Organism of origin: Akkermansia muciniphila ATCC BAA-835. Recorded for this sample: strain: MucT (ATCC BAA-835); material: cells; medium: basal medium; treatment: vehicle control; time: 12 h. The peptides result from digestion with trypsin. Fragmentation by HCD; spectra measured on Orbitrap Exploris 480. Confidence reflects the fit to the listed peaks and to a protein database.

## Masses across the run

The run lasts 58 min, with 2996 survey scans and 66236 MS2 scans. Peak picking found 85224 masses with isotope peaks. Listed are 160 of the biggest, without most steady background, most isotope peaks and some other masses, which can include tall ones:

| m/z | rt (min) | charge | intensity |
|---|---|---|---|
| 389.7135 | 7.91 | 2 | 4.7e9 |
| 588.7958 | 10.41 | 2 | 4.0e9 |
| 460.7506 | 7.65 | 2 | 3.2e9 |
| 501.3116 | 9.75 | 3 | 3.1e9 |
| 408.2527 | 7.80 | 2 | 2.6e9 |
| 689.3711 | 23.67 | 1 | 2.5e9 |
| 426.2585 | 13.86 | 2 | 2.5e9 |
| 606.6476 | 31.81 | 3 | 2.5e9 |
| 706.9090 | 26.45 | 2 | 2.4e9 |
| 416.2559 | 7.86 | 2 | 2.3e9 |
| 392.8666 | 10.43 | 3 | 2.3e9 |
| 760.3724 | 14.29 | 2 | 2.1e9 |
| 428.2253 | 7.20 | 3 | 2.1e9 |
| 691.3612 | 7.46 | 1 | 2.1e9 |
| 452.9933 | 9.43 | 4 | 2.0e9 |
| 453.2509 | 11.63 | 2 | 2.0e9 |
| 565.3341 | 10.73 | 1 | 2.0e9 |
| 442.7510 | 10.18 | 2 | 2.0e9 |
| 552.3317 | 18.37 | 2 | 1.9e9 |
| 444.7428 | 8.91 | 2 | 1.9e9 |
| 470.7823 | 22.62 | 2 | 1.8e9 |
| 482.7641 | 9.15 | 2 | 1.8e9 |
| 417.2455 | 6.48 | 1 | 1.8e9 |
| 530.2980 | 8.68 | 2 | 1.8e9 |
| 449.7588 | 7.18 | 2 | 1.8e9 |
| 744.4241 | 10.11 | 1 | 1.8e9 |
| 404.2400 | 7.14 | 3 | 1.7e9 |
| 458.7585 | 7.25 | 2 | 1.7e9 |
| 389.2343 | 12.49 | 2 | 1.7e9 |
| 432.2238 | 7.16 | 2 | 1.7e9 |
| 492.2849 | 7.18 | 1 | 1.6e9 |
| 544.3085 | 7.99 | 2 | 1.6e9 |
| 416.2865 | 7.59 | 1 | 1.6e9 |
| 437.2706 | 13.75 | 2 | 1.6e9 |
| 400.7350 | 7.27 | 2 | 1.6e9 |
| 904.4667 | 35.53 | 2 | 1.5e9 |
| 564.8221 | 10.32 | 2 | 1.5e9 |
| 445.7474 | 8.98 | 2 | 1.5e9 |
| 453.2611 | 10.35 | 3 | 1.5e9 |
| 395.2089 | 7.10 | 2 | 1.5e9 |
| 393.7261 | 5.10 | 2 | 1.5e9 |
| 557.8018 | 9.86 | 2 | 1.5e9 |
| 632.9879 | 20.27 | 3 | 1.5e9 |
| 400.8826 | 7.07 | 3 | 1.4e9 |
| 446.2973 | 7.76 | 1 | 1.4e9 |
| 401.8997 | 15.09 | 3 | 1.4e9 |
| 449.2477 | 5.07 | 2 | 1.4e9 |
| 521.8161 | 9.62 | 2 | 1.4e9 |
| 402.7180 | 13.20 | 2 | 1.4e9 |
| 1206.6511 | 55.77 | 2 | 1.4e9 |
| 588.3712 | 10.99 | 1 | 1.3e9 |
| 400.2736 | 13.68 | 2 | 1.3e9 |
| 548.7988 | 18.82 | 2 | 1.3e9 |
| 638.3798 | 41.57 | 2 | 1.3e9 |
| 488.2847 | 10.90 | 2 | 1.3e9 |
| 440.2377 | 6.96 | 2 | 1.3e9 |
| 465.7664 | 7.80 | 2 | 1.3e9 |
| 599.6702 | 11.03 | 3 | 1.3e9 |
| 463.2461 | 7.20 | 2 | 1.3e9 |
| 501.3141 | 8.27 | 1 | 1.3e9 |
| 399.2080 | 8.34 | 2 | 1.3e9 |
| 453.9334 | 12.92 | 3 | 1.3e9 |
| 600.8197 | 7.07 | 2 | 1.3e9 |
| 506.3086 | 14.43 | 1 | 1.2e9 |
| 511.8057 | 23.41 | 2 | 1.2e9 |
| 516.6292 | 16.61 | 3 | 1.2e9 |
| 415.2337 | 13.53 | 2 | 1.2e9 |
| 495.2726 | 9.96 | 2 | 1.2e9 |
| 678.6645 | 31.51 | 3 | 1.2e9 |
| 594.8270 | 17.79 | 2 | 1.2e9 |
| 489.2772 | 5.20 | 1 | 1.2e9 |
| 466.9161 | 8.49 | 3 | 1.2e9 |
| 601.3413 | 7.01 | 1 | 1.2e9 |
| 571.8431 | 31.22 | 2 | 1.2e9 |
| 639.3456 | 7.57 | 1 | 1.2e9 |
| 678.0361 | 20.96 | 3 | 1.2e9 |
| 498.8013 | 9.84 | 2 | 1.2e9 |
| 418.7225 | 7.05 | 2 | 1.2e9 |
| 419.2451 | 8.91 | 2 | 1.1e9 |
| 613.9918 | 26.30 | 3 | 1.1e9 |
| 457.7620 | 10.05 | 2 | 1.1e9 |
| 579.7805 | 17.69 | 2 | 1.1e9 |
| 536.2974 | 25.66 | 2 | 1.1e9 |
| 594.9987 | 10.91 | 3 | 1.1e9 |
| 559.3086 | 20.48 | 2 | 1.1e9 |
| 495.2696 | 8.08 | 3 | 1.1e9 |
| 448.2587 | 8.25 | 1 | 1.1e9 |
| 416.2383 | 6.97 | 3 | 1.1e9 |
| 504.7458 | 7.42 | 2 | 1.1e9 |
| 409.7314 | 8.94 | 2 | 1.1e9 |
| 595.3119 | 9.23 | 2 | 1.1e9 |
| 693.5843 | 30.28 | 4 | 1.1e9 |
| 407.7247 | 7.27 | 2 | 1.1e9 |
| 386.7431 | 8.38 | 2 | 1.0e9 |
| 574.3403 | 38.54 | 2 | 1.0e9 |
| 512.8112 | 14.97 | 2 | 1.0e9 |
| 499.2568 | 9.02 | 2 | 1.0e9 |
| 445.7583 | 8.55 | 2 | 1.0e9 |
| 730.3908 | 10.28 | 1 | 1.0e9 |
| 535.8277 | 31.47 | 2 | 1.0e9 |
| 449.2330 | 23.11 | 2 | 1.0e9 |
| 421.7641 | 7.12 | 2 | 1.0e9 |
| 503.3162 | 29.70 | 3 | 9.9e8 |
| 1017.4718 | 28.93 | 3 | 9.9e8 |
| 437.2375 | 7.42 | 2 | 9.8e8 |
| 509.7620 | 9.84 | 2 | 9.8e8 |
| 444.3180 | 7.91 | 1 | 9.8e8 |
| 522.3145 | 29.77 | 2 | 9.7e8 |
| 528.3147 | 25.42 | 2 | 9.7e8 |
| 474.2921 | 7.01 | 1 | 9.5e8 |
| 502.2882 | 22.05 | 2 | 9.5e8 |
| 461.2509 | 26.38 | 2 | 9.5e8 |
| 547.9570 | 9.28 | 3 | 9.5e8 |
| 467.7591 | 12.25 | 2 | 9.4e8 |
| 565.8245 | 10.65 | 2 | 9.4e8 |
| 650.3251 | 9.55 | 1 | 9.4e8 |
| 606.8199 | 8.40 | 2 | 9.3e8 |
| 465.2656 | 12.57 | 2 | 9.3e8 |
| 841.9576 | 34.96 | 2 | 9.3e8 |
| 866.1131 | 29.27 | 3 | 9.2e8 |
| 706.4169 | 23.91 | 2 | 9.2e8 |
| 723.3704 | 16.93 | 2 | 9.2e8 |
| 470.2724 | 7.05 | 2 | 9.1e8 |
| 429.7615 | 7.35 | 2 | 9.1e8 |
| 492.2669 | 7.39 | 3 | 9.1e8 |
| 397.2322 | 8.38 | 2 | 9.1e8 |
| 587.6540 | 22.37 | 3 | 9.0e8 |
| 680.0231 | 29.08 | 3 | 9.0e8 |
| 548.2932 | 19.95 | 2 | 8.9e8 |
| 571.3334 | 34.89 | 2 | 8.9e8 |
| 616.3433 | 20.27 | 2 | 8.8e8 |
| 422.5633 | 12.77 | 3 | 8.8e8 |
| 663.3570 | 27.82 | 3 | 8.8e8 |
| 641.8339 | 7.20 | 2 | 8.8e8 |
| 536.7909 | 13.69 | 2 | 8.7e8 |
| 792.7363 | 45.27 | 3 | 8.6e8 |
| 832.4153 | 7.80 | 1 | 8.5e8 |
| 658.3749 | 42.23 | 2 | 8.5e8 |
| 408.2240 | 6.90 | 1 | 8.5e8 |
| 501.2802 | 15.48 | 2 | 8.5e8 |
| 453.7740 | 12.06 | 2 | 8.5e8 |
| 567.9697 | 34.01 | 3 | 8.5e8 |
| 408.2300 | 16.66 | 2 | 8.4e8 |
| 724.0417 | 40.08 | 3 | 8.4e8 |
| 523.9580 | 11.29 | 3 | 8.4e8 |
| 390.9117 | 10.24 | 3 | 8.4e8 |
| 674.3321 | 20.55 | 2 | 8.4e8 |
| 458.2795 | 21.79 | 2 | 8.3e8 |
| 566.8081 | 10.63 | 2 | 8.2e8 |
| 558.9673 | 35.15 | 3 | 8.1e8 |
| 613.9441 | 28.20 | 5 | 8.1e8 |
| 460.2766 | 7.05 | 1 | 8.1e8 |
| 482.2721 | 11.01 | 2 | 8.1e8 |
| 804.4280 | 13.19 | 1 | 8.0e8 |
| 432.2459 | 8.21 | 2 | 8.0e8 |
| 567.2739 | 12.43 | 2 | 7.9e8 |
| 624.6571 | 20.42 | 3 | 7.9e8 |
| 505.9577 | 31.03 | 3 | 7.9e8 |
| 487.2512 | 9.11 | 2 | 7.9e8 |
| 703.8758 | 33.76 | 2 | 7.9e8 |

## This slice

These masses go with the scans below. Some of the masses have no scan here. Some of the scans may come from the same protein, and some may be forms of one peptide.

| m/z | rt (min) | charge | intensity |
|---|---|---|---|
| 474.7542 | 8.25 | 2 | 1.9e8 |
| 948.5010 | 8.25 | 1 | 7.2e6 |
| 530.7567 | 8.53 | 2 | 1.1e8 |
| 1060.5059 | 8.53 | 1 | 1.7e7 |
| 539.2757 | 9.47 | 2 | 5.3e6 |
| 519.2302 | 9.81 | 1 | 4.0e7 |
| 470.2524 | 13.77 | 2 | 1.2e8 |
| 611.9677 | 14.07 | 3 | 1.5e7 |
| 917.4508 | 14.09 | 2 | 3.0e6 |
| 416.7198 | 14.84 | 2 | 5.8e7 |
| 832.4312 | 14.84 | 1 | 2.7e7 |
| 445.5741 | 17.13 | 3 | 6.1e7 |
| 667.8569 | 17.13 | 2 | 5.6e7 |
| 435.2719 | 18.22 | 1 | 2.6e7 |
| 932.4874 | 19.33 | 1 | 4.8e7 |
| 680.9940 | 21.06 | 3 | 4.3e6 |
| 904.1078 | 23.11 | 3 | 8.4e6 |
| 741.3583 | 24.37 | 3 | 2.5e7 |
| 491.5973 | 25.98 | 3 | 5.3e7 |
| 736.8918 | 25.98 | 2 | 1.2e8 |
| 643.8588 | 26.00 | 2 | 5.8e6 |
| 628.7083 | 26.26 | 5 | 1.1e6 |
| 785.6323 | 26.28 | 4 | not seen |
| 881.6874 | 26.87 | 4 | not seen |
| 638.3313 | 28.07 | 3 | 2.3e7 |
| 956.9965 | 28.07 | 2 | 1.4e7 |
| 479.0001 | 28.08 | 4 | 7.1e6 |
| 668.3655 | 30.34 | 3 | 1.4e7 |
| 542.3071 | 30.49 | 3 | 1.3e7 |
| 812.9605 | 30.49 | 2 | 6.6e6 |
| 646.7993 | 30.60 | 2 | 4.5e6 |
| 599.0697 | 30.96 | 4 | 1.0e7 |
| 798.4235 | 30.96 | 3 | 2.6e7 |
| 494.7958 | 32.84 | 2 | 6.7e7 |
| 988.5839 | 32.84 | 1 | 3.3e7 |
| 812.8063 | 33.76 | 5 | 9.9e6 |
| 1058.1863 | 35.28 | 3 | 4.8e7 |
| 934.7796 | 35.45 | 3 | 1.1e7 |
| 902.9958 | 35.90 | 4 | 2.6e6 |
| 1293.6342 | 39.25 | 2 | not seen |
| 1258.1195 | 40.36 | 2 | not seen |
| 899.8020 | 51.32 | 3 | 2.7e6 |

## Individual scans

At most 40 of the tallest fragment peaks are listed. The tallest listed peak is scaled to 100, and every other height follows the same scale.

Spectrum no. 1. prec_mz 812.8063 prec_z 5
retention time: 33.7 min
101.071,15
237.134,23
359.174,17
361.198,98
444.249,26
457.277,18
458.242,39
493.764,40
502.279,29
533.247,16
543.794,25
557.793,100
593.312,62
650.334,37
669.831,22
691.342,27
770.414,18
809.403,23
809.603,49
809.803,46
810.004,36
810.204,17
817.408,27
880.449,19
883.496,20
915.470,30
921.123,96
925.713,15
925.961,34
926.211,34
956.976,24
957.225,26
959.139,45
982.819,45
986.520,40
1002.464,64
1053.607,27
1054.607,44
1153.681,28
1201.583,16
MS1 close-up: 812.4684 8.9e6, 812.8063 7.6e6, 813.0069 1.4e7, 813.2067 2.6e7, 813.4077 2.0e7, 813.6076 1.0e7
Identified fragments: immonium Q (101.07); b2 (237.13); y2 (361.20); b7^2 (458.24); b8^2 (493.76); y4 (533.25); b9^2 (557.79); b10^2 (593.31); b11^2 (650.33); y12^2 (669.83); p-NH3^5 (809.40); p-NH3^5 13C (809.60); p-NH3^5 13C2 (809.80); p-NH3^5 13C3 (810.00); y21^3 (817.41); y24^3 (921.12); y25^3 (959.14); y26^3 (982.82); b8 (986.52); y9 (1002.46)
Proposed peptides:
- VHIRDFFAQANPVDQRDWALNIDHAKPGTVDGDWR - 0.90
Source protein: beta-galactosidase (Amuc_0824, B2UQC2)
Another precursor seems to contribute: ICGVVVGIIANQPNVK (2+), giving y4 (457.28); y7 (770.41); y8 (883.50); y10 (1053.61)

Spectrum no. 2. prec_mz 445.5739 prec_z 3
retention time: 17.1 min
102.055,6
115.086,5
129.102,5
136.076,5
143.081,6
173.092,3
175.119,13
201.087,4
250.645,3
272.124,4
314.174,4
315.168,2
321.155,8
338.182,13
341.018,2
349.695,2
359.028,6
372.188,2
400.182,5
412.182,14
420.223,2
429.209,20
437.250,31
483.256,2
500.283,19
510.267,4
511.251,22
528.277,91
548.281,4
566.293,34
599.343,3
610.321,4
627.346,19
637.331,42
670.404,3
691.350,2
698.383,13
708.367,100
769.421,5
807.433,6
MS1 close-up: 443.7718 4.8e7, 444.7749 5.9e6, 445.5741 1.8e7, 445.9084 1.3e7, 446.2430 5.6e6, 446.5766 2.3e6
Identified fragments: immonium E (102.06); internal AA-CO (115.09); immonium Y (136.08); internal AA (143.08); internal AE-CO (173.09); y1 (175.12); internal AE (201.09); internal AAE (272.12); b6^2 (314.17); b3 (315.17); y2-NH3 (321.16); y2 (338.18); b7^2 (349.70); internal GENV (400.18); b4-NH3 (412.18); y3-NH3 (420.22); b4 (429.21); y3 (437.25); a5 (500.28); b5-H2O (510.27); b5-NH3 (511.25); b5 (528.28); y4-H2O (548.28); y4 (566.29); b6-NH3 (610.32); b6 (627.35); y5 (637.33); b7 (698.38); y6 (708.37); b8 (769.42); y7 (807.43)
Proposed peptides:
- KGENVVAAEVYR - 0.99
Source protein: beta-galactosidase (Amuc_0824, B2UQC2)

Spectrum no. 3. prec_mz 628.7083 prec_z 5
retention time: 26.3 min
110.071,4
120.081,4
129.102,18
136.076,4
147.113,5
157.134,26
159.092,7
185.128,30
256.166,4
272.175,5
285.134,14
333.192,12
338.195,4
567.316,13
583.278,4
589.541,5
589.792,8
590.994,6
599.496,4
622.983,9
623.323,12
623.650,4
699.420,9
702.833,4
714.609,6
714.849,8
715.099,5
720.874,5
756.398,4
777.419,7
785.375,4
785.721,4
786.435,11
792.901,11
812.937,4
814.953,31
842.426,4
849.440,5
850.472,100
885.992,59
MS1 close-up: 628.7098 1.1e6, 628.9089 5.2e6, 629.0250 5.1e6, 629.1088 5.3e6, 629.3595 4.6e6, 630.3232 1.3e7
Identified fragments: immonium H (110.07); immonium F (120.08); y1-H2O (129.10); immonium Y (136.08); y1 (147.11); immonium W (159.09); b2 (285.13); y2 (333.19); y5^2 (338.20); y9^2 (583.28); b6 (785.38); y19^3 (785.72)
Proposed peptides:
- FHWAKDPQSRPADFYKPDYDVKDWK - 0.90
Source protein: beta-galactosidase (Amuc_0824, B2UQC2)

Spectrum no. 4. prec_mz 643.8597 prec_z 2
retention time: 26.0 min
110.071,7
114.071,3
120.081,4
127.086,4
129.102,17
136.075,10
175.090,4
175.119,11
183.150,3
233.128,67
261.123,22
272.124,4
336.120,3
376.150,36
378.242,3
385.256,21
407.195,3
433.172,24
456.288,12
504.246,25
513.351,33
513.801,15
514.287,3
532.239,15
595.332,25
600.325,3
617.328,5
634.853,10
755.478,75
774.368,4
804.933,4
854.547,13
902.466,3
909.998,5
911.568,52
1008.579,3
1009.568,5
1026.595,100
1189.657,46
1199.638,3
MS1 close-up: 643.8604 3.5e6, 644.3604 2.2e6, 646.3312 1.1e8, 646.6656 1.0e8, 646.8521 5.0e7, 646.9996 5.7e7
Identified fragments: immonium Y (136.08); y1 (175.12); a2 (233.13); b2 (261.12); internal DGV (272.12); internal YDG (336.12); b3 (376.15); y6^2 (378.24); y3 (385.26); b4 (433.17); y8^2 (456.29); a5 (504.25); y4 (513.35); y9^2 (513.80); b5 (532.24); y10^2 (595.33); p-H2O^2 (634.85); y6 (755.48); b7 (774.37); y7 (854.55); b8 (902.47); y8 (911.57); y9-H2O (1008.58); y9-NH3 (1009.57); y9 (1026.60); y10 (1189.66)
Proposed peptides:
- PYDGVLEKPLR - 0.99
Source protein: beta-galactosidase (Amuc_0824, B2UQC2)

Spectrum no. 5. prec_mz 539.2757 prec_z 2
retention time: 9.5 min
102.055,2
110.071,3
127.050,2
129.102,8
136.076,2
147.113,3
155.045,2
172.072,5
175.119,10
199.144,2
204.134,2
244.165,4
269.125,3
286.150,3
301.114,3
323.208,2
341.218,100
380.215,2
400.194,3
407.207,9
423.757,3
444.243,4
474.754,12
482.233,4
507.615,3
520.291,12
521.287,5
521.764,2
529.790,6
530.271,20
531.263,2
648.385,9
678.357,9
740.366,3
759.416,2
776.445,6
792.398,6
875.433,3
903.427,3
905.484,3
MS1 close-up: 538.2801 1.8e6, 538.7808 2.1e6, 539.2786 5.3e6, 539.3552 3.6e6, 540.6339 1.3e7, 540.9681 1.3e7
Identified fragments: a1 (102.06); immonium Y (136.08); y1 (175.12); b2-NH3 (269.13); b2 (286.15); b3 (400.19); y3-H2O (407.21); y8^2 (474.75); y4 (482.23); p-H2O^2 (530.27); y6 (678.36); b7 (740.37); y7 (792.40); a8 (875.43); b8 (903.43)
Proposed peptides:
- ERNPVGSYR - 0.99
Source protein: beta-galactosidase (Amuc_0824, B2UQC2)

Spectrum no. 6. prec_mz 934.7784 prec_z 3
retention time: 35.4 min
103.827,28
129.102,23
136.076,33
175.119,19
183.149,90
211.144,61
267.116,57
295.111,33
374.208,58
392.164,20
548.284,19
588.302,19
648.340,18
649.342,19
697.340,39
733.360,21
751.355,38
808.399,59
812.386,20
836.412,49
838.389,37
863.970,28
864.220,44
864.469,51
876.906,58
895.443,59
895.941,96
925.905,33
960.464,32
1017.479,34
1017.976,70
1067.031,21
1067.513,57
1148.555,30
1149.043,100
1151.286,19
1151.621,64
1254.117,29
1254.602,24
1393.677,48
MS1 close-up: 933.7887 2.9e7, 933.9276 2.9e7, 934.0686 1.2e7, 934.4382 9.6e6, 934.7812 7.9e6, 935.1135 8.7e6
Identified fragments: immonium Y (136.08); y1 (175.12); y4 (548.28); y6 (808.40)
Proposed peptides:
- VPSSWQTQGYGTPIYSNQPYPFER - 0.60
Source protein: beta-galactosidase (Amuc_0824, B2UQC2), if the peptide is right

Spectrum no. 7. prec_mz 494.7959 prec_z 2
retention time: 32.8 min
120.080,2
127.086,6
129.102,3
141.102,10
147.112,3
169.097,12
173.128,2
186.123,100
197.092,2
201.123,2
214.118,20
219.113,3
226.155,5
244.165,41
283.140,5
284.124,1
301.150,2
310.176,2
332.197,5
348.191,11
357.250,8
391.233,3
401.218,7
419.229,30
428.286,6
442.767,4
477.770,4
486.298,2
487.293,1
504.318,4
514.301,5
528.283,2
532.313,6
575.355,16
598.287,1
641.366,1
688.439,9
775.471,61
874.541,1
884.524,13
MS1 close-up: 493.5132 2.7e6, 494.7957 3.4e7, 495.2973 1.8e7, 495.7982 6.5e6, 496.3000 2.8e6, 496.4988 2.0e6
Identified fragments: immonium F (120.08); y1-H2O (129.10); y1 (147.11); internal SI-CO (173.13); a2 (186.12); b2-NH3 (197.09); internal SI (201.12); b2 (214.12); internal FA (219.11); y2-H2O (226.16); y2 (244.17); b3-H2O (283.14); b3-NH3 (284.12); b3 (301.15); internal IFA (332.20); internal SIF (348.19); y3 (357.25); internal SIFA (419.23); y4 (428.29); y5 (575.36); y6 (688.44); y7 (775.47); y8 (874.54)
Proposed peptides:
- NVSIFALPK - 0.99
Source protein: beta-galactosidase (Amuc_0824, B2UQC2)

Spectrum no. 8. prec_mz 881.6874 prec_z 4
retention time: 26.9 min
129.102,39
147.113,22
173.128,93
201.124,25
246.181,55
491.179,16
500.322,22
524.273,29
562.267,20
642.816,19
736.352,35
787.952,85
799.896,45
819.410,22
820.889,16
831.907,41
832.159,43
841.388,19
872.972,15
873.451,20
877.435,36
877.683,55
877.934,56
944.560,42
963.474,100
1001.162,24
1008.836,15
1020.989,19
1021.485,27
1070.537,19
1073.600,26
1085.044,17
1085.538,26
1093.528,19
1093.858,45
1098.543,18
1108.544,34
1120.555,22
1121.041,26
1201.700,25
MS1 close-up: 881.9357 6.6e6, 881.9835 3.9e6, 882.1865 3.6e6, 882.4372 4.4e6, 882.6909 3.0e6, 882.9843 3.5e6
Identified fragments: y1-H2O (129.10); y1 (147.11); a2 (173.13); b2 (201.12); y2 (246.18); internal PDYD (491.18); y4 (524.27); b10^2 (642.82); y6 (736.35); b13^2 (799.90); p-NH3^4 (877.44); p-NH3^4 13C (877.68); p-NH3^4 13C2 (877.93); y16^2 (963.47); y24^3 (1008.84); y17^2 (1020.99); y17^2 13C (1021.49); y26^3 (1070.54); y18^2 (1085.04); y18^2 13C (1085.54); b27^3 (1093.53); b27^3 13C (1093.86); b9 (1098.54); y27^3 (1108.54); y19^2 (1120.56)
Proposed peptides:
- SLNGQWKFHWAKDPQSRPADFYKPDYDVK - 0.90
Source protein: beta-galactosidase (Amuc_0824, B2UQC2)

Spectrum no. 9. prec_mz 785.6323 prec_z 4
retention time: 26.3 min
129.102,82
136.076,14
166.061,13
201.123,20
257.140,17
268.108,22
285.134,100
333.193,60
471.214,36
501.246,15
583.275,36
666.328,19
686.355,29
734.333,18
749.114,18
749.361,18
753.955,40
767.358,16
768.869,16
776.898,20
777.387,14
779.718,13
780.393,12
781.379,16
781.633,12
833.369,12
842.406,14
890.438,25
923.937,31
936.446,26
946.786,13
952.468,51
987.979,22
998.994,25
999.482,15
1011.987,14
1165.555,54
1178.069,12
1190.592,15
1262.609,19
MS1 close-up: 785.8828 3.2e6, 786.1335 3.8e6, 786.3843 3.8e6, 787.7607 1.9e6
Same neutral mass as scan 3, at another charge and at about the same time. Recurring here: scan 3's b2, y2 and y9^2.
Identified fragments: y1-H2O (129.10); immonium Y (136.08); a2 (257.14); b2 (285.13); y2 (333.19); b3 (471.21); internal WAKD (501.25); y9^2 (583.28); b6-H2O (767.36); b13^2 (768.87); p-NH3^4 (781.38); p-NH3^4 13C (781.63); b14^2 (842.41); y22^3 (890.44); b15^2 (923.94); b23^3 (936.45); y23^3 (952.47); b16^2 (987.98); y9 (1165.56); y19^2 (1178.07)
Proposed peptides:
- FHWAKDPQSRPADFYKPDYDVKDWK - 0.90
Source protein: beta-galactosidase (Amuc_0824, B2UQC2)

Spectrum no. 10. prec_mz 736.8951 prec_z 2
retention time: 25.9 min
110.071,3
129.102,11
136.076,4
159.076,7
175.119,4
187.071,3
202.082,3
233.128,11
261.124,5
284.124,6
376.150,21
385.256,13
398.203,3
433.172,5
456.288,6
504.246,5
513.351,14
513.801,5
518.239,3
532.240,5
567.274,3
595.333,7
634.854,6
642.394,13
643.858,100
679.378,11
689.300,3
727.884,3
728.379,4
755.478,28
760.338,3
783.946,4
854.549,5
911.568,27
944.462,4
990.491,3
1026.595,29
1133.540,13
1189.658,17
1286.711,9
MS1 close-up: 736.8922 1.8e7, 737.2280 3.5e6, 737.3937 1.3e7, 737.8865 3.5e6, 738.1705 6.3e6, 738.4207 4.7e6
Compared with scan 4, the neutral mass is about 186.07 Da heavier. The two peak together, so the shorter may have broken off the longer in the ion source. The peaks in common include scan 4's y6, y7, y8, y8^2, y9, y9^2, y10 and y10^2.
Identified fragments: immonium Y (136.08); a2 (159.08); y1 (175.12); b2 (187.07); internal PY-CO (233.13); internal PY (261.12); b3 (284.12); internal PYD (376.15); y3 (385.26); internal PYDG (433.17); y8^2 (456.29); y4 (513.35); y9^2 (513.80); internal PYDGV (532.24); y10^2 (595.33); y11-H2O^2 (634.85); y5 (642.39); y11^2 (643.86); y12^2 (679.38); p-H2O^2 (727.88); p-NH3^2 (728.38); y6 (755.48); y7 (854.55); y8 (911.57); y9 (1026.60); y10 (1189.66); y11 (1286.71)
Proposed peptides:
- DAPYDGVLEKPLR - 0.99
Source protein: beta-galactosidase (Amuc_0824, B2UQC2)

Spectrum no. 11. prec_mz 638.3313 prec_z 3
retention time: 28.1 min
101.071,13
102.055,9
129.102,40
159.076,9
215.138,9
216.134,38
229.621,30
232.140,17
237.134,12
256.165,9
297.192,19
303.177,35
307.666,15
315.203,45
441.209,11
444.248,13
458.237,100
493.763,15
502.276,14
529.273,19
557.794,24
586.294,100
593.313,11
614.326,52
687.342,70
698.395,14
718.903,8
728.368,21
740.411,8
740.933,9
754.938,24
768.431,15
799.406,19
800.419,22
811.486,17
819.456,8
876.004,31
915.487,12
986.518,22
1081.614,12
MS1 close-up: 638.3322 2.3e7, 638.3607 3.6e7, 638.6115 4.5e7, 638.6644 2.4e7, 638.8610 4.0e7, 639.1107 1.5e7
Relative to scan 1, this peptide measures about 2147.02 Da lighter. The peaks in common include that scan's b2, b8, b8^2, b9^2 and b10^2.
Identified fragments: immonium Q (101.07); b2 (237.13); y2 (303.18); y5^2 (307.67); b8^2 (493.76); b9^2 (557.79); b10^2 (593.31); y5 (614.33); y6 (728.37); y7 (799.41); b7 (915.49); b8 (986.52)
Proposed peptides:
- VHIRDFFAQANPVDQR - 0.90
Source protein: beta-galactosidase (Amuc_0824, B2UQC2)
Another precursor seems to contribute: SKVPLKDELAKGEIIELTGAPEGR (4+), giving b2 (216.13); y2 (232.14); b3 (315.20); y4 (458.24); y5 (529.27); y6 (586.29); y7 (687.34)

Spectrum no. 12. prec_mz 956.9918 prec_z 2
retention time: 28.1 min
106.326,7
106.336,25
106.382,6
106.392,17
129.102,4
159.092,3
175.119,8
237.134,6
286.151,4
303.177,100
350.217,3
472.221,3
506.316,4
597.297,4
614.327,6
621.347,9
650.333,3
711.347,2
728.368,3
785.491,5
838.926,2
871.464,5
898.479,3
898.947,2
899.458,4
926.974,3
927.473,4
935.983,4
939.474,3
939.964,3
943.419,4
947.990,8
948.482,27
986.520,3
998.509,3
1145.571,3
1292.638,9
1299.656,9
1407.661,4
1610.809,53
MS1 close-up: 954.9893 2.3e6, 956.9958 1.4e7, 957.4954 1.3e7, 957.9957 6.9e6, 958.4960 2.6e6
The same neutral mass as scan 11, in a different charge state and at about the same time. The peaks in common include that scan's b2, b8, y2, y5 and y6.
Identified fragments: y1 (175.12); b2 (237.13); y2-NH3 (286.15); y2 (303.18); b3 (350.22); b4 (506.32); y5-NH3 (597.30); y5 (614.33); b5 (621.35); b11^2 (650.33); y6-NH3 (711.35); y6 (728.37); y14^2 (838.93); y15-NH3^2 (898.95); y8 (927.47); p-H2O^2 (947.99); p-NH3^2 (948.48); b8 (986.52); y9 (998.51); y10 (1145.57); y11 (1292.64); b11 (1299.66); y12 (1407.66); b14 (1610.81)
Proposed peptides:
- VHIRDFFAQANPVDQR - 0.99
Source protein: beta-galactosidase (Amuc_0824, B2UQC2)

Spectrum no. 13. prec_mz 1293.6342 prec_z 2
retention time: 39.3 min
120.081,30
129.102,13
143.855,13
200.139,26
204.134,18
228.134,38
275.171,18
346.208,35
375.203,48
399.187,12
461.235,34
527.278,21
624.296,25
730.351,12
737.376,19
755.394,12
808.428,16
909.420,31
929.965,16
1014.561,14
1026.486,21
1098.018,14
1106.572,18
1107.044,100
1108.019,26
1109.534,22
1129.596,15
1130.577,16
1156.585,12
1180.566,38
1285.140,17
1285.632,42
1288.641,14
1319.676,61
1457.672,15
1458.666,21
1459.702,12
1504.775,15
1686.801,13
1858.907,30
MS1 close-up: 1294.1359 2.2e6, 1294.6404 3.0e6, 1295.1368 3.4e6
Identified fragments: immonium F (120.08); y1-H2O (129.10); a2 (200.14); y2 (204.13); b2 (228.13); y3 (275.17); y4 (346.21); b3 (375.20); internal PATE (399.19); y5 (461.24); internal PATEK (527.28); y6 (624.30); y7 (737.38); y8 (808.43); b9 (1014.56); y10 (1026.49); y21-NH3^2 (1098.02); b10 (1129.60); y14 (1457.67); y14 13C (1458.67)
Proposed peptides:
- NLFPATEKLDGC[+71.0371]TVSMALYDAAGK - 0.70
Source protein: beta-galactosidase (Amuc_0824, B2UQC2), if the peptide is right

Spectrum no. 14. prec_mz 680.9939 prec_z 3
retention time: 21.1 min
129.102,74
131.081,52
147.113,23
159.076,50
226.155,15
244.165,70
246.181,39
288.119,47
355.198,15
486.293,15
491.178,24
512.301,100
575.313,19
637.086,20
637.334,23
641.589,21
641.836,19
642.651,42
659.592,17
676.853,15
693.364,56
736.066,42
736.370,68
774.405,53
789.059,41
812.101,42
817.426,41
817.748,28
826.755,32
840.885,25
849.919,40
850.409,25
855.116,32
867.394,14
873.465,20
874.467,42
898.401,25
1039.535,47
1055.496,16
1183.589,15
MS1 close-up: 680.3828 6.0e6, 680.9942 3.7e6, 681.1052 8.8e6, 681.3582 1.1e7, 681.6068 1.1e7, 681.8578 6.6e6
Identified fragments: y1-H2O (129.10); y1 (147.11); y2 (246.18); y16^3 (642.65); b14^2 (840.89); b8 (867.39); b15^2 (898.40)
Proposed peptides:
- DPQSRPADFYKPDYDVK - 0.90
Source protein: beta-galactosidase (Amuc_0824, B2UQC2)

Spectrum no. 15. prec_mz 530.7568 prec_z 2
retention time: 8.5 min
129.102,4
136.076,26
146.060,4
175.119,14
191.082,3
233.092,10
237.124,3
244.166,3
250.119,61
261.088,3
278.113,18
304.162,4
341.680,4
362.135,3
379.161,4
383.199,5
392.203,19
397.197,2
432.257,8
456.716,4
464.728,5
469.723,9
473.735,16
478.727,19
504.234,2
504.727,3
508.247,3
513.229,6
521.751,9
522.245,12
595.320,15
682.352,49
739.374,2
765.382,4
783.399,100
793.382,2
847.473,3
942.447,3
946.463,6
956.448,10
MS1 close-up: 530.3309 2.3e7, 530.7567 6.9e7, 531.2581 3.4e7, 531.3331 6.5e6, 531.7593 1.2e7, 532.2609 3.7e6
Identified fragments: immonium Y (136.08); y1 (175.12); a2 (250.12); b2-NH3 (261.09); b2 (278.11); y2 (304.16); y5^2 (341.68); b3-NH3 (362.14); b3 (379.16); y6-H2O^2 (383.20); y6^2 (392.20); y3 (432.26); y7-H2O^2 (464.73); y7^2 (473.74); p-H2O^2 (521.75); p-NH3^2 (522.25); y4 (595.32); y5 (682.35); y6-H2O (765.38); y6 (783.40); y7 (946.46)
Proposed peptides:
- NYTSYKER - 0.99
Source protein: beta-galactosidase (Amuc_0824, B2UQC2)

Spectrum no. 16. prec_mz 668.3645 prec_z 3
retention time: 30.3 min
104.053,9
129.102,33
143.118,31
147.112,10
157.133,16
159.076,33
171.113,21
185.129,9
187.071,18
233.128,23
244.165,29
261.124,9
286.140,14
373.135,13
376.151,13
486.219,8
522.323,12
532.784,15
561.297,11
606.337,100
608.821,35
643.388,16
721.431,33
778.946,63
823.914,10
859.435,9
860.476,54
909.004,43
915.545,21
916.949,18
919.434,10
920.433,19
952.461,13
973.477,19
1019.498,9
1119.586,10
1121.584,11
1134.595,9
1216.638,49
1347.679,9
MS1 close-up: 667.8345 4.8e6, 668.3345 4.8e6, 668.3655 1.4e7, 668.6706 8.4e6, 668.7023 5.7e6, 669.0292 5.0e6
Relative to scan 10, this peptide measures about 530.30 Da heavier. Recurring here: scan 10's b2. Moved by the same mass, divided by the ion's charge: scan 10's y3 to 915.55 (y8 here), y8^2 to 721.43 (y13^2 here), y9^2 to 778.95 (y14^2 here), y10^2 to 860.48 (y15^2 here), y11^2 to 909.00 (y16^2 here).
Identified fragments: immonium M (104.05); y1-H2O (129.10); y1 (147.11); a2 (159.08); b2 (187.07); y2-NH3 (261.12); internal PYD (376.15); y9^2 (522.32); y16^3 (606.34); y11^2 (643.39); y13^2 (721.43); y14^2 (778.95); y15^2 (860.48); y16^2 (909.00); y8 (915.55)
Proposed peptides:
- DAPYDGVLEKPLRITGMK - 0.90
Source protein: beta-galactosidase (Amuc_0824, B2UQC2)
Another precursor seems to contribute: VADAGEIMPPKSTWFEPK (3+), giving b2 (171.11); y2 (244.17); b3 (286.14); y9 (1119.59); y10 (1216.64); y11 (1347.68)

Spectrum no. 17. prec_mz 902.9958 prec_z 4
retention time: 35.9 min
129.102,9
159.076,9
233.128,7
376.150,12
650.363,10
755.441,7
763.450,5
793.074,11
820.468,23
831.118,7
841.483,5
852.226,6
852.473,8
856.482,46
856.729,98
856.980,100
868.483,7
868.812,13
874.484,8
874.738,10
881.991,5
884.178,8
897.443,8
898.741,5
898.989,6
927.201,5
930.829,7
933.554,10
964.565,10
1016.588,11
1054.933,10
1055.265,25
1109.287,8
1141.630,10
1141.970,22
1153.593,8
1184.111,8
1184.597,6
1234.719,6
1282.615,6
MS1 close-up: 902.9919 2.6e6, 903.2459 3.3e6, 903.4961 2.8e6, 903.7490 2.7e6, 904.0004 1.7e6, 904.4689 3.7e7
Identified fragments: a2 (159.08); internal PYD (376.15); y5 (650.36); y13^2 (755.44); y6 (763.45); y7 (820.47); y30^4 (856.48); y30^4 13C (856.73); y30^4 13C2 (856.98); p-NH3^4 (898.74); p-NH3^4 13C (898.99); y8 (933.55); y25^3 (964.57); y27^3 (1016.59); y28^3 (1054.93); y28^3 13C (1055.27); y29^3 (1109.29); y30^3 (1141.63); y30^3 13C (1141.97); y11 (1234.72)
Proposed peptides:
- DAPYDGVLEKPLRITGMKDFKTSLLGIYSKPR - 0.90
Source protein: beta-galactosidase (Amuc_0824, B2UQC2)

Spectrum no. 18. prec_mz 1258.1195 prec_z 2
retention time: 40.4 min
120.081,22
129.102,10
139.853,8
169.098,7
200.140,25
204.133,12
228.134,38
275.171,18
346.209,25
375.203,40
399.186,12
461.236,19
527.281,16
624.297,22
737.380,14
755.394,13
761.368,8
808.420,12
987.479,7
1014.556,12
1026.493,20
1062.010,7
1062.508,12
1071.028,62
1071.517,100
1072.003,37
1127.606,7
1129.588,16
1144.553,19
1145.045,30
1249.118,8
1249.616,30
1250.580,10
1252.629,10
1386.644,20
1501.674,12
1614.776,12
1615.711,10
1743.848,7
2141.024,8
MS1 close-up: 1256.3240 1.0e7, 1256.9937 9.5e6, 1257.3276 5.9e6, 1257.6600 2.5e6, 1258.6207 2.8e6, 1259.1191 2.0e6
Identified fragments: immonium F (120.08); y1-H2O (129.10); internal PA (169.10); a2 (200.14); y2 (204.13); b2 (228.13); y3 (275.17); y4 (346.21); b3 (375.20); internal PATE (399.19); y5 (461.24); internal PATEK (527.28); y6 (624.30); y7 (737.38); y8 (808.42); b9 (1014.56); y10 (1026.49); y21-H2O^2 (1062.01); y21-NH3^2 (1062.51); y21^2 (1071.03); b10 (1129.59); y22^2 (1144.55); y22^2 13C (1145.05); p-H2O^2 (1249.12); p-NH3^2 (1249.62); y14 (1386.64); y15 (1501.67); y21 (2141.02)
Proposed peptides:
- NLFPATEKLDGCTVSMALYDAAGK - 0.99
Source protein: beta-galactosidase (Amuc_0824, B2UQC2)

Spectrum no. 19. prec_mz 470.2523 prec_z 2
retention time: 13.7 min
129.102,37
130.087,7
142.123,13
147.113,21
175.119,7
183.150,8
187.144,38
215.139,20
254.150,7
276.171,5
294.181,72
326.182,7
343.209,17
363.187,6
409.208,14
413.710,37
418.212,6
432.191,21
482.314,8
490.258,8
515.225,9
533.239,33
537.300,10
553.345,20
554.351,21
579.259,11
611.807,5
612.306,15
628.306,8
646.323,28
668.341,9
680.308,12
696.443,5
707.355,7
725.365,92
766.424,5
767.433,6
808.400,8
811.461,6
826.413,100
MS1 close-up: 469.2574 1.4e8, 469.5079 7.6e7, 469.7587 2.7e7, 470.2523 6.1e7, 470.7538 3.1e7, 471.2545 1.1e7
Identified fragments: y1-H2O (129.10); y1-NH3 (130.09); y1 (147.11); a2 (187.14); b2 (215.14); b3-H2O (254.15); y2-H2O (276.17); y2 (294.18); y6^2 (363.19); y3 (409.21); y7^2 (413.71); internal TGMK (418.21); internal GMKD (432.19); y4 (537.30); b6 (646.32); y5 (668.34); y6-H2O (707.36); y6 (725.37); y7-H2O (808.40); y7 (826.41)
Proposed peptides:
- ITGMKDFK - 0.50
- LTGMKDFK - 0.50
Source protein: beta-galactosidase (Amuc_0824, B2UQC2)

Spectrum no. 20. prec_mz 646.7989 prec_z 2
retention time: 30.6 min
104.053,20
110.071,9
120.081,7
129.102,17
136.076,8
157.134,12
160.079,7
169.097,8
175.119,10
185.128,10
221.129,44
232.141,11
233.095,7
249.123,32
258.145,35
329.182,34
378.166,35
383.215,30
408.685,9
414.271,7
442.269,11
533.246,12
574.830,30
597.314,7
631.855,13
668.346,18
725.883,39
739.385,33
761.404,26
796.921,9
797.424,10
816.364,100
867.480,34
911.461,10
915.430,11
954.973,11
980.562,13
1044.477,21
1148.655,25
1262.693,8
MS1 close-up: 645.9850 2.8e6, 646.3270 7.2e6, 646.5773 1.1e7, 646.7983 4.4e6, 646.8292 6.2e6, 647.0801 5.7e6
Identified fragments: immonium F (120.08); y1 (175.12); a2 (221.13); y2 (232.14); b2 (249.12); b3 (378.17); y7^2 (408.69); y4 (533.25); y7 (816.36); y8 (915.43); y9 (1044.48)
Proposed peptides:
- TFEVPADWDGR - 0.99
Source protein: beta-galactosidase (Amuc_0824, B2UQC2)
Another precursor seems to contribute: SGIAIMTSGGDAAGMNPAIKAAVDHAR (4+), giving b3 (258.15); b4 (329.18); y3 (383.22); b5 (442.27); y5 (597.31); y6 (668.35); y7 (739.39); y8 (867.48); y9 (980.56); y11 (1148.66); y12 (1262.69)

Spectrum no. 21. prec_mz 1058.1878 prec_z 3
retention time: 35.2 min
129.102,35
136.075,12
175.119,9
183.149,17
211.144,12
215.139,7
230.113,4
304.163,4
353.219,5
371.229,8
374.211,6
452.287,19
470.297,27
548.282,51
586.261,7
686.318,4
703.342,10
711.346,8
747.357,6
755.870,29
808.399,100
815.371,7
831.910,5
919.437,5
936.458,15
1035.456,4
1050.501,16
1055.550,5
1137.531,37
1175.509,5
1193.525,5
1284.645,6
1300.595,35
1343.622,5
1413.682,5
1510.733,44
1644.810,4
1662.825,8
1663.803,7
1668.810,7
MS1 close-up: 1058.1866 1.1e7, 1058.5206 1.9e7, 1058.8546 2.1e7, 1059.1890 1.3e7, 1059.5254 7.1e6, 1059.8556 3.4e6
Identified fragments: immonium Y (136.08); y1 (175.12); internal PI-CO (183.15); internal PI (211.14); a2 (215.14); internal QT (230.11); y2 (304.16); b3-H2O (353.22); b3 (371.23); b4-H2O (452.29); b4 (470.30); y4 (548.28); internal PSSWQ (586.26); internal PIYSNQ (703.34); y5 (711.35); y12-NH3^2 (747.36); y12^2 (755.87); y6 (808.40); b15^2 (831.91); y7-NH3 (919.44); y7 (936.46); y8 (1050.50); b9 (1055.55); y9 (1137.53); y10 (1300.60); y23-NH3^2 (1343.62); y11 (1413.68); y12 (1510.73); b15-H2O (1644.81); b15 (1662.83); y14 (1668.81)
Proposed peptides:
- EIKVPSSWQTQGYGTPIYSNQPYPFER - 0.99
Source protein: beta-galactosidase (Amuc_0824, B2UQC2)

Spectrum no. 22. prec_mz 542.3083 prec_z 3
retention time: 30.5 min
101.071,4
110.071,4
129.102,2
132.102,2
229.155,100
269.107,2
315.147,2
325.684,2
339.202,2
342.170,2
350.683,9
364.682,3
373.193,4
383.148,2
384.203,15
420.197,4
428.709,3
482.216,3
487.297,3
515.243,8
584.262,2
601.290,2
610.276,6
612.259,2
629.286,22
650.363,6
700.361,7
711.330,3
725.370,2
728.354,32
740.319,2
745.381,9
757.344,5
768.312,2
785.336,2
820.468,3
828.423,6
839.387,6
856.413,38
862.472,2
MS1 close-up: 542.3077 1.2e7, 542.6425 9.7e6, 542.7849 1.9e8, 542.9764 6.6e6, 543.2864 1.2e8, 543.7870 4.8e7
Identified fragments: y5^2 (325.68); b3-H2O (373.19); y4 (487.30); y5 (650.36); y7 (820.47); b8 (862.47)
Proposed peptides:
- DFKTSLLGIYSKPR - 0.90
Source protein: beta-galactosidase (Amuc_0824, B2UQC2)
Another precursor seems to contribute: VFHMNVQPL (2+), giving y1 (132.10); y2 (229.16); b3 (384.20); b4 (515.24); b5 (629.29); b6 (728.35); b7 (856.41)

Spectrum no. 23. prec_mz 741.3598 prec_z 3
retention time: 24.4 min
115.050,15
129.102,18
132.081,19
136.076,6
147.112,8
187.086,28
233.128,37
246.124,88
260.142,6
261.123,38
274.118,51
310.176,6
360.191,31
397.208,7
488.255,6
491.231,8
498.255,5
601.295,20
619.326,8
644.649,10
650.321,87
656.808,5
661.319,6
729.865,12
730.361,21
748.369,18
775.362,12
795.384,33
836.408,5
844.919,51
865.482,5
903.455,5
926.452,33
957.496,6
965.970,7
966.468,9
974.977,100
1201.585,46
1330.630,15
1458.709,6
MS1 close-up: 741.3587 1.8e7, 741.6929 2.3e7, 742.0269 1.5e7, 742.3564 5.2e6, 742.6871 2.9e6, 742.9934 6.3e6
Identified fragments: y1-H2O (129.10); immonium Y (136.08); y1 (147.11); internal PY-CO (233.13); a2 (246.12); internal MK (260.14); internal PY (261.12); b2 (274.12); y2 (310.18); internal PYV (360.19); y3 (397.21); internal VMKE (488.26); internal PYVM (491.23); y4 (498.26); y10^2 (601.30); internal PYVMK (619.33); y16^3 (650.32); y11-H2O^2 (656.81); y5 (661.32); y12^2 (729.87); y12^2 13C (730.36); internal PYVMKE (748.37); y6 (775.36); y13^2 (795.38); y14-NH3^2 (836.41); y14^2 (844.92); y7 (903.46); y15^2 (926.45); y16-H2O^2 (965.97); y16-NH3^2 (966.47); y16^2 (974.98); y10 (1201.59); y11 (1330.63); y12 (1458.71)
Proposed peptides:
- SWPYVMKEPSNKNYTSYK - 0.99
Source protein: beta-galactosidase (Amuc_0824, B2UQC2)

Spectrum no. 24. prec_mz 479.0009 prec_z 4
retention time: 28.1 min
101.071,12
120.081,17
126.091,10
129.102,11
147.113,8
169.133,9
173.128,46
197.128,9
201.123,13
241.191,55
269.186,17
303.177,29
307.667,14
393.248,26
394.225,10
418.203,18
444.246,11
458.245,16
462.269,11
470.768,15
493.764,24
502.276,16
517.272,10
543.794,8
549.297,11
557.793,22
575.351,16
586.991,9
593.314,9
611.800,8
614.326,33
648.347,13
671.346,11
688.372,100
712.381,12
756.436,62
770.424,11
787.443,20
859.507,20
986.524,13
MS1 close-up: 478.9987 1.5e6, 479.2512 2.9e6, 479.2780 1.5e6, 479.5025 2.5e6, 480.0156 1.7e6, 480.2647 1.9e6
Same neutral mass as scan 11, in a different charge state and at about the same time. Shared peaks include that scan's b8, b8^2, b9^2, b10^2, y2, y5 and y5^2.
Identified fragments: immonium Q (101.07); immonium F (120.08); y2 (303.18); y5^2 (307.67); y3 (418.20); b7^2 (458.25); b8^2 (493.76); y4 (517.27); b9^2 (557.79); b10^2 (593.31); y5 (614.33); b8 (986.52)
Proposed peptides:
- VHIRDFFAQANPVDQR - 0.99
Source protein: beta-galactosidase (Amuc_0824, B2UQC2)

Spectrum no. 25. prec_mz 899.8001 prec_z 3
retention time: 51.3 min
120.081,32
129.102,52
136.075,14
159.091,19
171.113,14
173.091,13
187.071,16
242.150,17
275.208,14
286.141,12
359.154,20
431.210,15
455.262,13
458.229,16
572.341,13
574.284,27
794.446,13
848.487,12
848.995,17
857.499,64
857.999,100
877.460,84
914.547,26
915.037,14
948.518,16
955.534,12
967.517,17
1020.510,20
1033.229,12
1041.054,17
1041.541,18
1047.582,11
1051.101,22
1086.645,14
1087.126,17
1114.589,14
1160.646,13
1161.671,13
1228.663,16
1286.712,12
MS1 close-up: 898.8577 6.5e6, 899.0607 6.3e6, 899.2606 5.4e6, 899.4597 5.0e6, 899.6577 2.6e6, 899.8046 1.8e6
Identified fragments: immonium F (120.08); y1-H2O (129.10); a2 (173.09); y5 (574.28); y8 (914.55); y18^2 (967.52); y19^2 (1041.05); y20^2 (1114.59)
Proposed peptides:
- EAPTAFFASFSDLQSALKVLPENSK - 0.60
Source protein: beta-galactosidase (Amuc_0824, B2UQC2), if the peptide is right

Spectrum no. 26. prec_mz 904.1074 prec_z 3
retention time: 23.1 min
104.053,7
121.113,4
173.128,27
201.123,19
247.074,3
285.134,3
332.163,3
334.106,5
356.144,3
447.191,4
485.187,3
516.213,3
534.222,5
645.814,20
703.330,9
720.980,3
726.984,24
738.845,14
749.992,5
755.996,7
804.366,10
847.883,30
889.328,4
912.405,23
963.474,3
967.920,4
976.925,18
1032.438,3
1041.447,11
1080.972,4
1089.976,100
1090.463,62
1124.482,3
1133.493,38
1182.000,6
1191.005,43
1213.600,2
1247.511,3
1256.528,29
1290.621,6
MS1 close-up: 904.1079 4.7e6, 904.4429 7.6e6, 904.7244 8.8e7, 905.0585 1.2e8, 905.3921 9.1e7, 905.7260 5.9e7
Identified fragments: b2 (285.13); y16^2 (963.47); y20^2 (1213.60)
Proposed peptides:
- FHWAKDPQSRPADFYKPDYDVK - 0.60
Source protein: beta-galactosidase (Amuc_0824, B2UQC2), if the peptide is right
Another precursor seems to contribute: SLMDSPEEESMADGSSSSSAPRPAMR (3+), giving b2 (201.12); b3 (332.16); b4 (447.19); b5 (534.22); y13 (1290.62)

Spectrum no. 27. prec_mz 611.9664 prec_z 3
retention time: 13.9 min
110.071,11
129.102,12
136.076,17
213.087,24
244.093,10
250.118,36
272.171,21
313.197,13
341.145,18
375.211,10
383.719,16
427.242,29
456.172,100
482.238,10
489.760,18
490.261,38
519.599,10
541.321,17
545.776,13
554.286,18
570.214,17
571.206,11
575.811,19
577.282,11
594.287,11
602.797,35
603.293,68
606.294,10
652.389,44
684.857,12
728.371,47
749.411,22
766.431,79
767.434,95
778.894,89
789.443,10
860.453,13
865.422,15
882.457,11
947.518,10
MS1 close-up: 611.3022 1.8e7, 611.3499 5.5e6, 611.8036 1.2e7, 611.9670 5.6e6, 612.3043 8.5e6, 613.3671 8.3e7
Identified fragments: immonium Y (136.08); a2 (250.12); y4 (482.24); y13^3 (519.60); p-NH3^3 (606.29); y11^2 (684.86); y12^2 (728.37); y13^2 (778.89)
Proposed peptides:
- NYTSYKERNPVGSYR - 0.90
Source protein: beta-galactosidase (Amuc_0824, B2UQC2)

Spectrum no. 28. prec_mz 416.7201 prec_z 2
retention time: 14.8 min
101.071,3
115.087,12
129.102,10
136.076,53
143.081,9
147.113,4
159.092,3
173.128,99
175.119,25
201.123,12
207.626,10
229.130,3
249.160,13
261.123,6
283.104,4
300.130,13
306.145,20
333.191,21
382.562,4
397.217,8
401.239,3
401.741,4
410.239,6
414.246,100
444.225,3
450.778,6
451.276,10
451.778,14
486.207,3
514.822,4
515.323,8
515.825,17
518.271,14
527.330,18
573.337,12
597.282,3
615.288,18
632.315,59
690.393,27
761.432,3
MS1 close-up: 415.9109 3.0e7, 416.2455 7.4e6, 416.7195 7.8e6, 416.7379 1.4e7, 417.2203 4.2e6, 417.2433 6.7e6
Identified fragments: immonium Q (101.07); y1-H2O (129.10); y1 (147.11); immonium W (159.09); a2 (173.13); b2 (201.12); internal NGQ (300.13); y2 (333.19); y3-NH3 (444.23); internal NGQW (486.21); y4 (518.27); y5-NH3 (615.29); y5 (632.32)
Proposed peptides:
- SLNGQWK - 0.99
Source protein: beta-galactosidase (Amuc_0824, B2UQC2)
Another precursor seems to contribute: AAYIPAAR (2+), giving b2 (143.08); y1 (175.12); b3 (306.15); y4 (414.25); y5 (527.33); y6 (690.39); y7 (761.43)

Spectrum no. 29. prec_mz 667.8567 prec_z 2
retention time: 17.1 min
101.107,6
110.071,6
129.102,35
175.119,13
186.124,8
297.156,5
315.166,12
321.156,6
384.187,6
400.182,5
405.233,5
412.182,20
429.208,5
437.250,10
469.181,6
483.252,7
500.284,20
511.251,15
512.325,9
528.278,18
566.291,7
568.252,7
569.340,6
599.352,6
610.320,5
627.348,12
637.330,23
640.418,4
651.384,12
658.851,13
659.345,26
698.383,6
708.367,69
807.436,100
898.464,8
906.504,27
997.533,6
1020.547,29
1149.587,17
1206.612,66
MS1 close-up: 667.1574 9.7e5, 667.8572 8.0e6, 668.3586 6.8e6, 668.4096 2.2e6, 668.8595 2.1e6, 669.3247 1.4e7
The same neutral mass as scan 2, in a different charge state and at about the same time. Recurring here: that scan's b6, b7, y1, y3, y4, y5, y6 and y7.
Identified fragments: a1 (101.11); y1 (175.12); b2 (186.12); b3-H2O (297.16); b3 (315.17); y2-NH3 (321.16); internal GENV (400.18); b4-NH3 (412.18); b4 (429.21); y3 (437.25); a5 (500.28); b5-NH3 (511.25); b5 (528.28); y4 (566.29); a6 (599.35); b6-NH3 (610.32); b6 (627.35); y5 (637.33); p-H2O^2 (658.85); p-NH3^2 (659.35); b7 (698.38); y6 (708.37); y7 (807.44); b9 (898.46); y8 (906.50); b10 (997.53); y9 (1020.55); y10 (1149.59); y11 (1206.61)
Proposed peptides:
- KGENVVAAEVYR - 0.99
Source protein: beta-galactosidase (Amuc_0824, B2UQC2)

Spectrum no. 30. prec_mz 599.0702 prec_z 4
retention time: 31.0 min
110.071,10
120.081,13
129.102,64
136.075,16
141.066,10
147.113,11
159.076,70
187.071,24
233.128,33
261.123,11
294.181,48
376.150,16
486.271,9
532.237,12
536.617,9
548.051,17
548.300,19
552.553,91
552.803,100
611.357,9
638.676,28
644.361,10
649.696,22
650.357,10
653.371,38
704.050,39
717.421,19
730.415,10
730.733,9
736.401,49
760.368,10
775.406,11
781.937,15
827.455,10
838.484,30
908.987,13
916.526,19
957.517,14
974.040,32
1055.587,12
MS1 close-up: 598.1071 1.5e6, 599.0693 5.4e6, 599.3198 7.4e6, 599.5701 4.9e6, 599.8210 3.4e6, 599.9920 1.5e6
Relative to scan 16, the neutral mass is about 390.18 Da heavier. The peaks in common include that scan's b2 and y1. Moved by the same mass, divided by the ion's charge: scan 16's y9^2 to 717.42 (y12^2 here), y11^2 to 838.48 (y14^2 here), y13^2 to 916.53 (y16^2 here), y14^2 to 974.04 (y17^2 here), y16^3 to 736.40 (y19^3 here).
Identified fragments: immonium F (120.08); y1-H2O (129.10); immonium Y (136.08); y1 (147.11); a2 (159.08); b2 (187.07); internal PY-CO (233.13); internal PY (261.12); y2 (294.18); internal PYD (376.15); internal PYDGV (532.24); y9^2 (548.30); y19^4 (552.55); y19^4 13C (552.80); y16^3 (611.36); y11-H2O^2 (644.36); y17^3 (649.70); y11^2 (653.37); y18^3 (704.05); y12^2 (717.42); y19^3 (736.40); y13^2 (781.94); y14^2 (838.48); y16^2 (916.53); y17^2 (974.04)
Proposed peptides:
- DAPYDGVLEKPLRITGMKDFK - 0.99
Source protein: beta-galactosidase (Amuc_0824, B2UQC2)

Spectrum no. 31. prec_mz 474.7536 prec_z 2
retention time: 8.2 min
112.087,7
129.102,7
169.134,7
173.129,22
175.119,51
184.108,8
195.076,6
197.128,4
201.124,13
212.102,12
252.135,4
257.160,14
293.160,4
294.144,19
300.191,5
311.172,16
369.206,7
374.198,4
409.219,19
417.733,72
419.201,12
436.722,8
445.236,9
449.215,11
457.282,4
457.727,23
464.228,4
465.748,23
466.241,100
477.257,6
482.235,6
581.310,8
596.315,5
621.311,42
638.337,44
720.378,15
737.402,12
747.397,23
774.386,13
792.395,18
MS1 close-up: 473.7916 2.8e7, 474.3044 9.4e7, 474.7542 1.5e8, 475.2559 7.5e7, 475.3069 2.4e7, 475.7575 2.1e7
Identified fragments: immonium R-NH3 (112.09); internal PV-CO (169.13); y1 (175.12); a2 (184.11); b2-NH3 (195.08); internal PV (197.13); b2 (212.10); b3-H2O (293.16); b3-NH3 (294.14); b3 (311.17); y6^2 (369.21); y7-NH3^2 (409.22); y7^2 (417.73); internal GSYR (464.23); p-H2O^2 (465.75); p-NH3^2 (466.24); y3-NH3 (477.26); y4 (581.31); y5-NH3 (621.31); y5 (638.34); y6-NH3 (720.38); y6 (737.40); b7 (774.39)
Proposed peptides:
- NPVGSYRR - 0.98
Source protein: beta-galactosidase (Amuc_0824, B2UQC2)

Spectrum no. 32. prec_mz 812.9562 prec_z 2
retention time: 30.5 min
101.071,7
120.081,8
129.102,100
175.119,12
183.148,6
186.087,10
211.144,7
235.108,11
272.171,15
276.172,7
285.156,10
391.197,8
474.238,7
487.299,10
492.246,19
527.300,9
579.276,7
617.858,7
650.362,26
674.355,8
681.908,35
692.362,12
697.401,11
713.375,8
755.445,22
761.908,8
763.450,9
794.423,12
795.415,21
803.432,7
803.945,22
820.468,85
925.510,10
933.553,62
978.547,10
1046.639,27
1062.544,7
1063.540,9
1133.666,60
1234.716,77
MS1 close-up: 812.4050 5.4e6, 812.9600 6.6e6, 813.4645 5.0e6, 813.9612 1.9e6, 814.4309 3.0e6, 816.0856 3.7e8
Same neutral mass as scan 22, at another charge and at about the same time. Recurring here: that scan's y4, y5 and y7.
Identified fragments: immonium F (120.08); y1 (175.12); a2 (235.11); y2 (272.17); internal FK (276.17); b3 (391.20); b4-H2O (474.24); y4 (487.30); b4 (492.25); b5 (579.28); y11^2 (617.86); y5 (650.36); b6-H2O (674.36); y12^2 (681.91); b6 (692.36); y13^2 (755.45); y6 (763.45); p-H2O^2 (803.95); y7 (820.47); y8 (933.55); y9 (1046.64); y10 (1133.67); y11 (1234.72)
Proposed peptides:
- DFKTSLLGIYSKPR - 0.99
Source protein: beta-galactosidase (Amuc_0824, B2UQC2)

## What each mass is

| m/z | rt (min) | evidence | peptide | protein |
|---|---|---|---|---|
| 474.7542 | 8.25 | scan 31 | NPVGSYRR | beta-galactosidase (B2UQC2) |
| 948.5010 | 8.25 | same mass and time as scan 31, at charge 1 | NPVGSYRR | beta-galactosidase (B2UQC2) |
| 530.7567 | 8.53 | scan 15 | NYTSYKER | beta-galactosidase (B2UQC2) |
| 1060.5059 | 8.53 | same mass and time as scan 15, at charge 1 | NYTSYKER | beta-galactosidase (B2UQC2) |
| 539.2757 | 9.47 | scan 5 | ERNPVGSYR | beta-galactosidase (B2UQC2) |
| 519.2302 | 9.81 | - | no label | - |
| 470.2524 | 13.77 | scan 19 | ITGMKDFK (I or L uncertain) | beta-galactosidase (B2UQC2) |
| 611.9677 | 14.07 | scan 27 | NYTSYKERNPVGSYR | beta-galactosidase (B2UQC2) |
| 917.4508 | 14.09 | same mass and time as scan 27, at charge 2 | NYTSYKERNPVGSYR | beta-galactosidase (B2UQC2) |
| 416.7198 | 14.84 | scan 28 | SLNGQWK | beta-galactosidase (B2UQC2) |
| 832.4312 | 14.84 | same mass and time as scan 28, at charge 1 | SLNGQWK | beta-galactosidase (B2UQC2) |
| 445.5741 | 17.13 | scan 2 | KGENVVAAEVYR | beta-galactosidase (B2UQC2) |
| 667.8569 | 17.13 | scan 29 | KGENVVAAEVYR | beta-galactosidase (B2UQC2) |
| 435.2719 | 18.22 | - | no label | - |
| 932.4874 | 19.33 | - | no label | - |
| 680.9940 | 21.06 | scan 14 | DPQSRPADFYKPDYDVK | beta-galactosidase (B2UQC2) |
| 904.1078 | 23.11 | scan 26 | FHWAKDPQSRPADFYKPDYDVK (uncertain) | beta-galactosidase (B2UQC2), if the peptide is right |
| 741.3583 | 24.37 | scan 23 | SWPYVMKEPSNKNYTSYK | beta-galactosidase (B2UQC2) |
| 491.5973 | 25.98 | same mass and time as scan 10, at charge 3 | DAPYDGVLEKPLR | beta-galactosidase (B2UQC2) |
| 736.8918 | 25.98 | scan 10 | DAPYDGVLEKPLR | beta-galactosidase (B2UQC2) |
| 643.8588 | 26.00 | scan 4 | PYDGVLEKPLR | beta-galactosidase (B2UQC2) |
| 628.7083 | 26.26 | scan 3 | FHWAKDPQSRPADFYKPDYDVKDWK | beta-galactosidase (B2UQC2) |
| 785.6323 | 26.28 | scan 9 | FHWAKDPQSRPADFYKPDYDVKDWK | beta-galactosidase (B2UQC2) |
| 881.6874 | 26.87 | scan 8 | SLNGQWKFHWAKDPQSRPADFYKPDYDVK | beta-galactosidase (B2UQC2) |
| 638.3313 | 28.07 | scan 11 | VHIRDFFAQANPVDQR | beta-galactosidase (B2UQC2) |
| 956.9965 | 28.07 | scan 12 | VHIRDFFAQANPVDQR | beta-galactosidase (B2UQC2) |
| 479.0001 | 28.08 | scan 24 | VHIRDFFAQANPVDQR | beta-galactosidase (B2UQC2) |
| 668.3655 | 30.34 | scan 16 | DAPYDGVLEKPLRITGMK | beta-galactosidase (B2UQC2) |
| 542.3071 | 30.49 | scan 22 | DFKTSLLGIYSKPR | beta-galactosidase (B2UQC2) |
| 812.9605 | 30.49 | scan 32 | DFKTSLLGIYSKPR | beta-galactosidase (B2UQC2) |
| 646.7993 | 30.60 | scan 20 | TFEVPADWDGR | beta-galactosidase (B2UQC2) |
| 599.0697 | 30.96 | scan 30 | DAPYDGVLEKPLRITGMKDFK | beta-galactosidase (B2UQC2) |
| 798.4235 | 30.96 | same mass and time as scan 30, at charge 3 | DAPYDGVLEKPLRITGMKDFK | beta-galactosidase (B2UQC2) |
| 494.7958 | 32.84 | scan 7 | NVSIFALPK | beta-galactosidase (B2UQC2) |
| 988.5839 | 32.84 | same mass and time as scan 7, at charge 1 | NVSIFALPK | beta-galactosidase (B2UQC2) |
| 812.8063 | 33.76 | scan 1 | VHIRDFFAQANPVDQRDWALNIDHAKPGTVDGDWR | beta-galactosidase (B2UQC2) |
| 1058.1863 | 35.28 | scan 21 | EIKVPSSWQTQGYGTPIYSNQPYPFER | beta-galactosidase (B2UQC2) |
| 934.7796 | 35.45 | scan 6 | VPSSWQTQGYGTPIYSNQPYPFER (uncertain) | beta-galactosidase (B2UQC2), if the peptide is right |
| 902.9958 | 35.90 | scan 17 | DAPYDGVLEKPLRITGMKDFKTSLLGIYSKPR | beta-galactosidase (B2UQC2) |
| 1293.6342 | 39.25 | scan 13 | NLFPATEKLDGC[+71.0371]TVSMALYDAAGK (uncertain) | beta-galactosidase (B2UQC2), if the peptide is right |
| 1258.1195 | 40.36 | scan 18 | NLFPATEKLDGCTVSMALYDAAGK | beta-galactosidase (B2UQC2) |
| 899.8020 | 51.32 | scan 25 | EAPTAFFASFSDLQSALKVLPENSK (uncertain) | beta-galactosidase (B2UQC2), if the peptide is right |

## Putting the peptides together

- Scans 1, 2, 3, 4, 5, 7, 8, 9, 10, 11, 12, 14, 15, 16, 17, 18, 19, 20, 21, 22, 23, 24, 27, 28, 29, 30, 31 and 32: 23 peptides of beta-galactosidase (Amuc_0824, B2UQC2). These scans cover residues 79-176, 218-229, 250-293, 302-325 and 334-365 of its 1264 residues. Scans 6, 13, 25 and 26 may belong here too.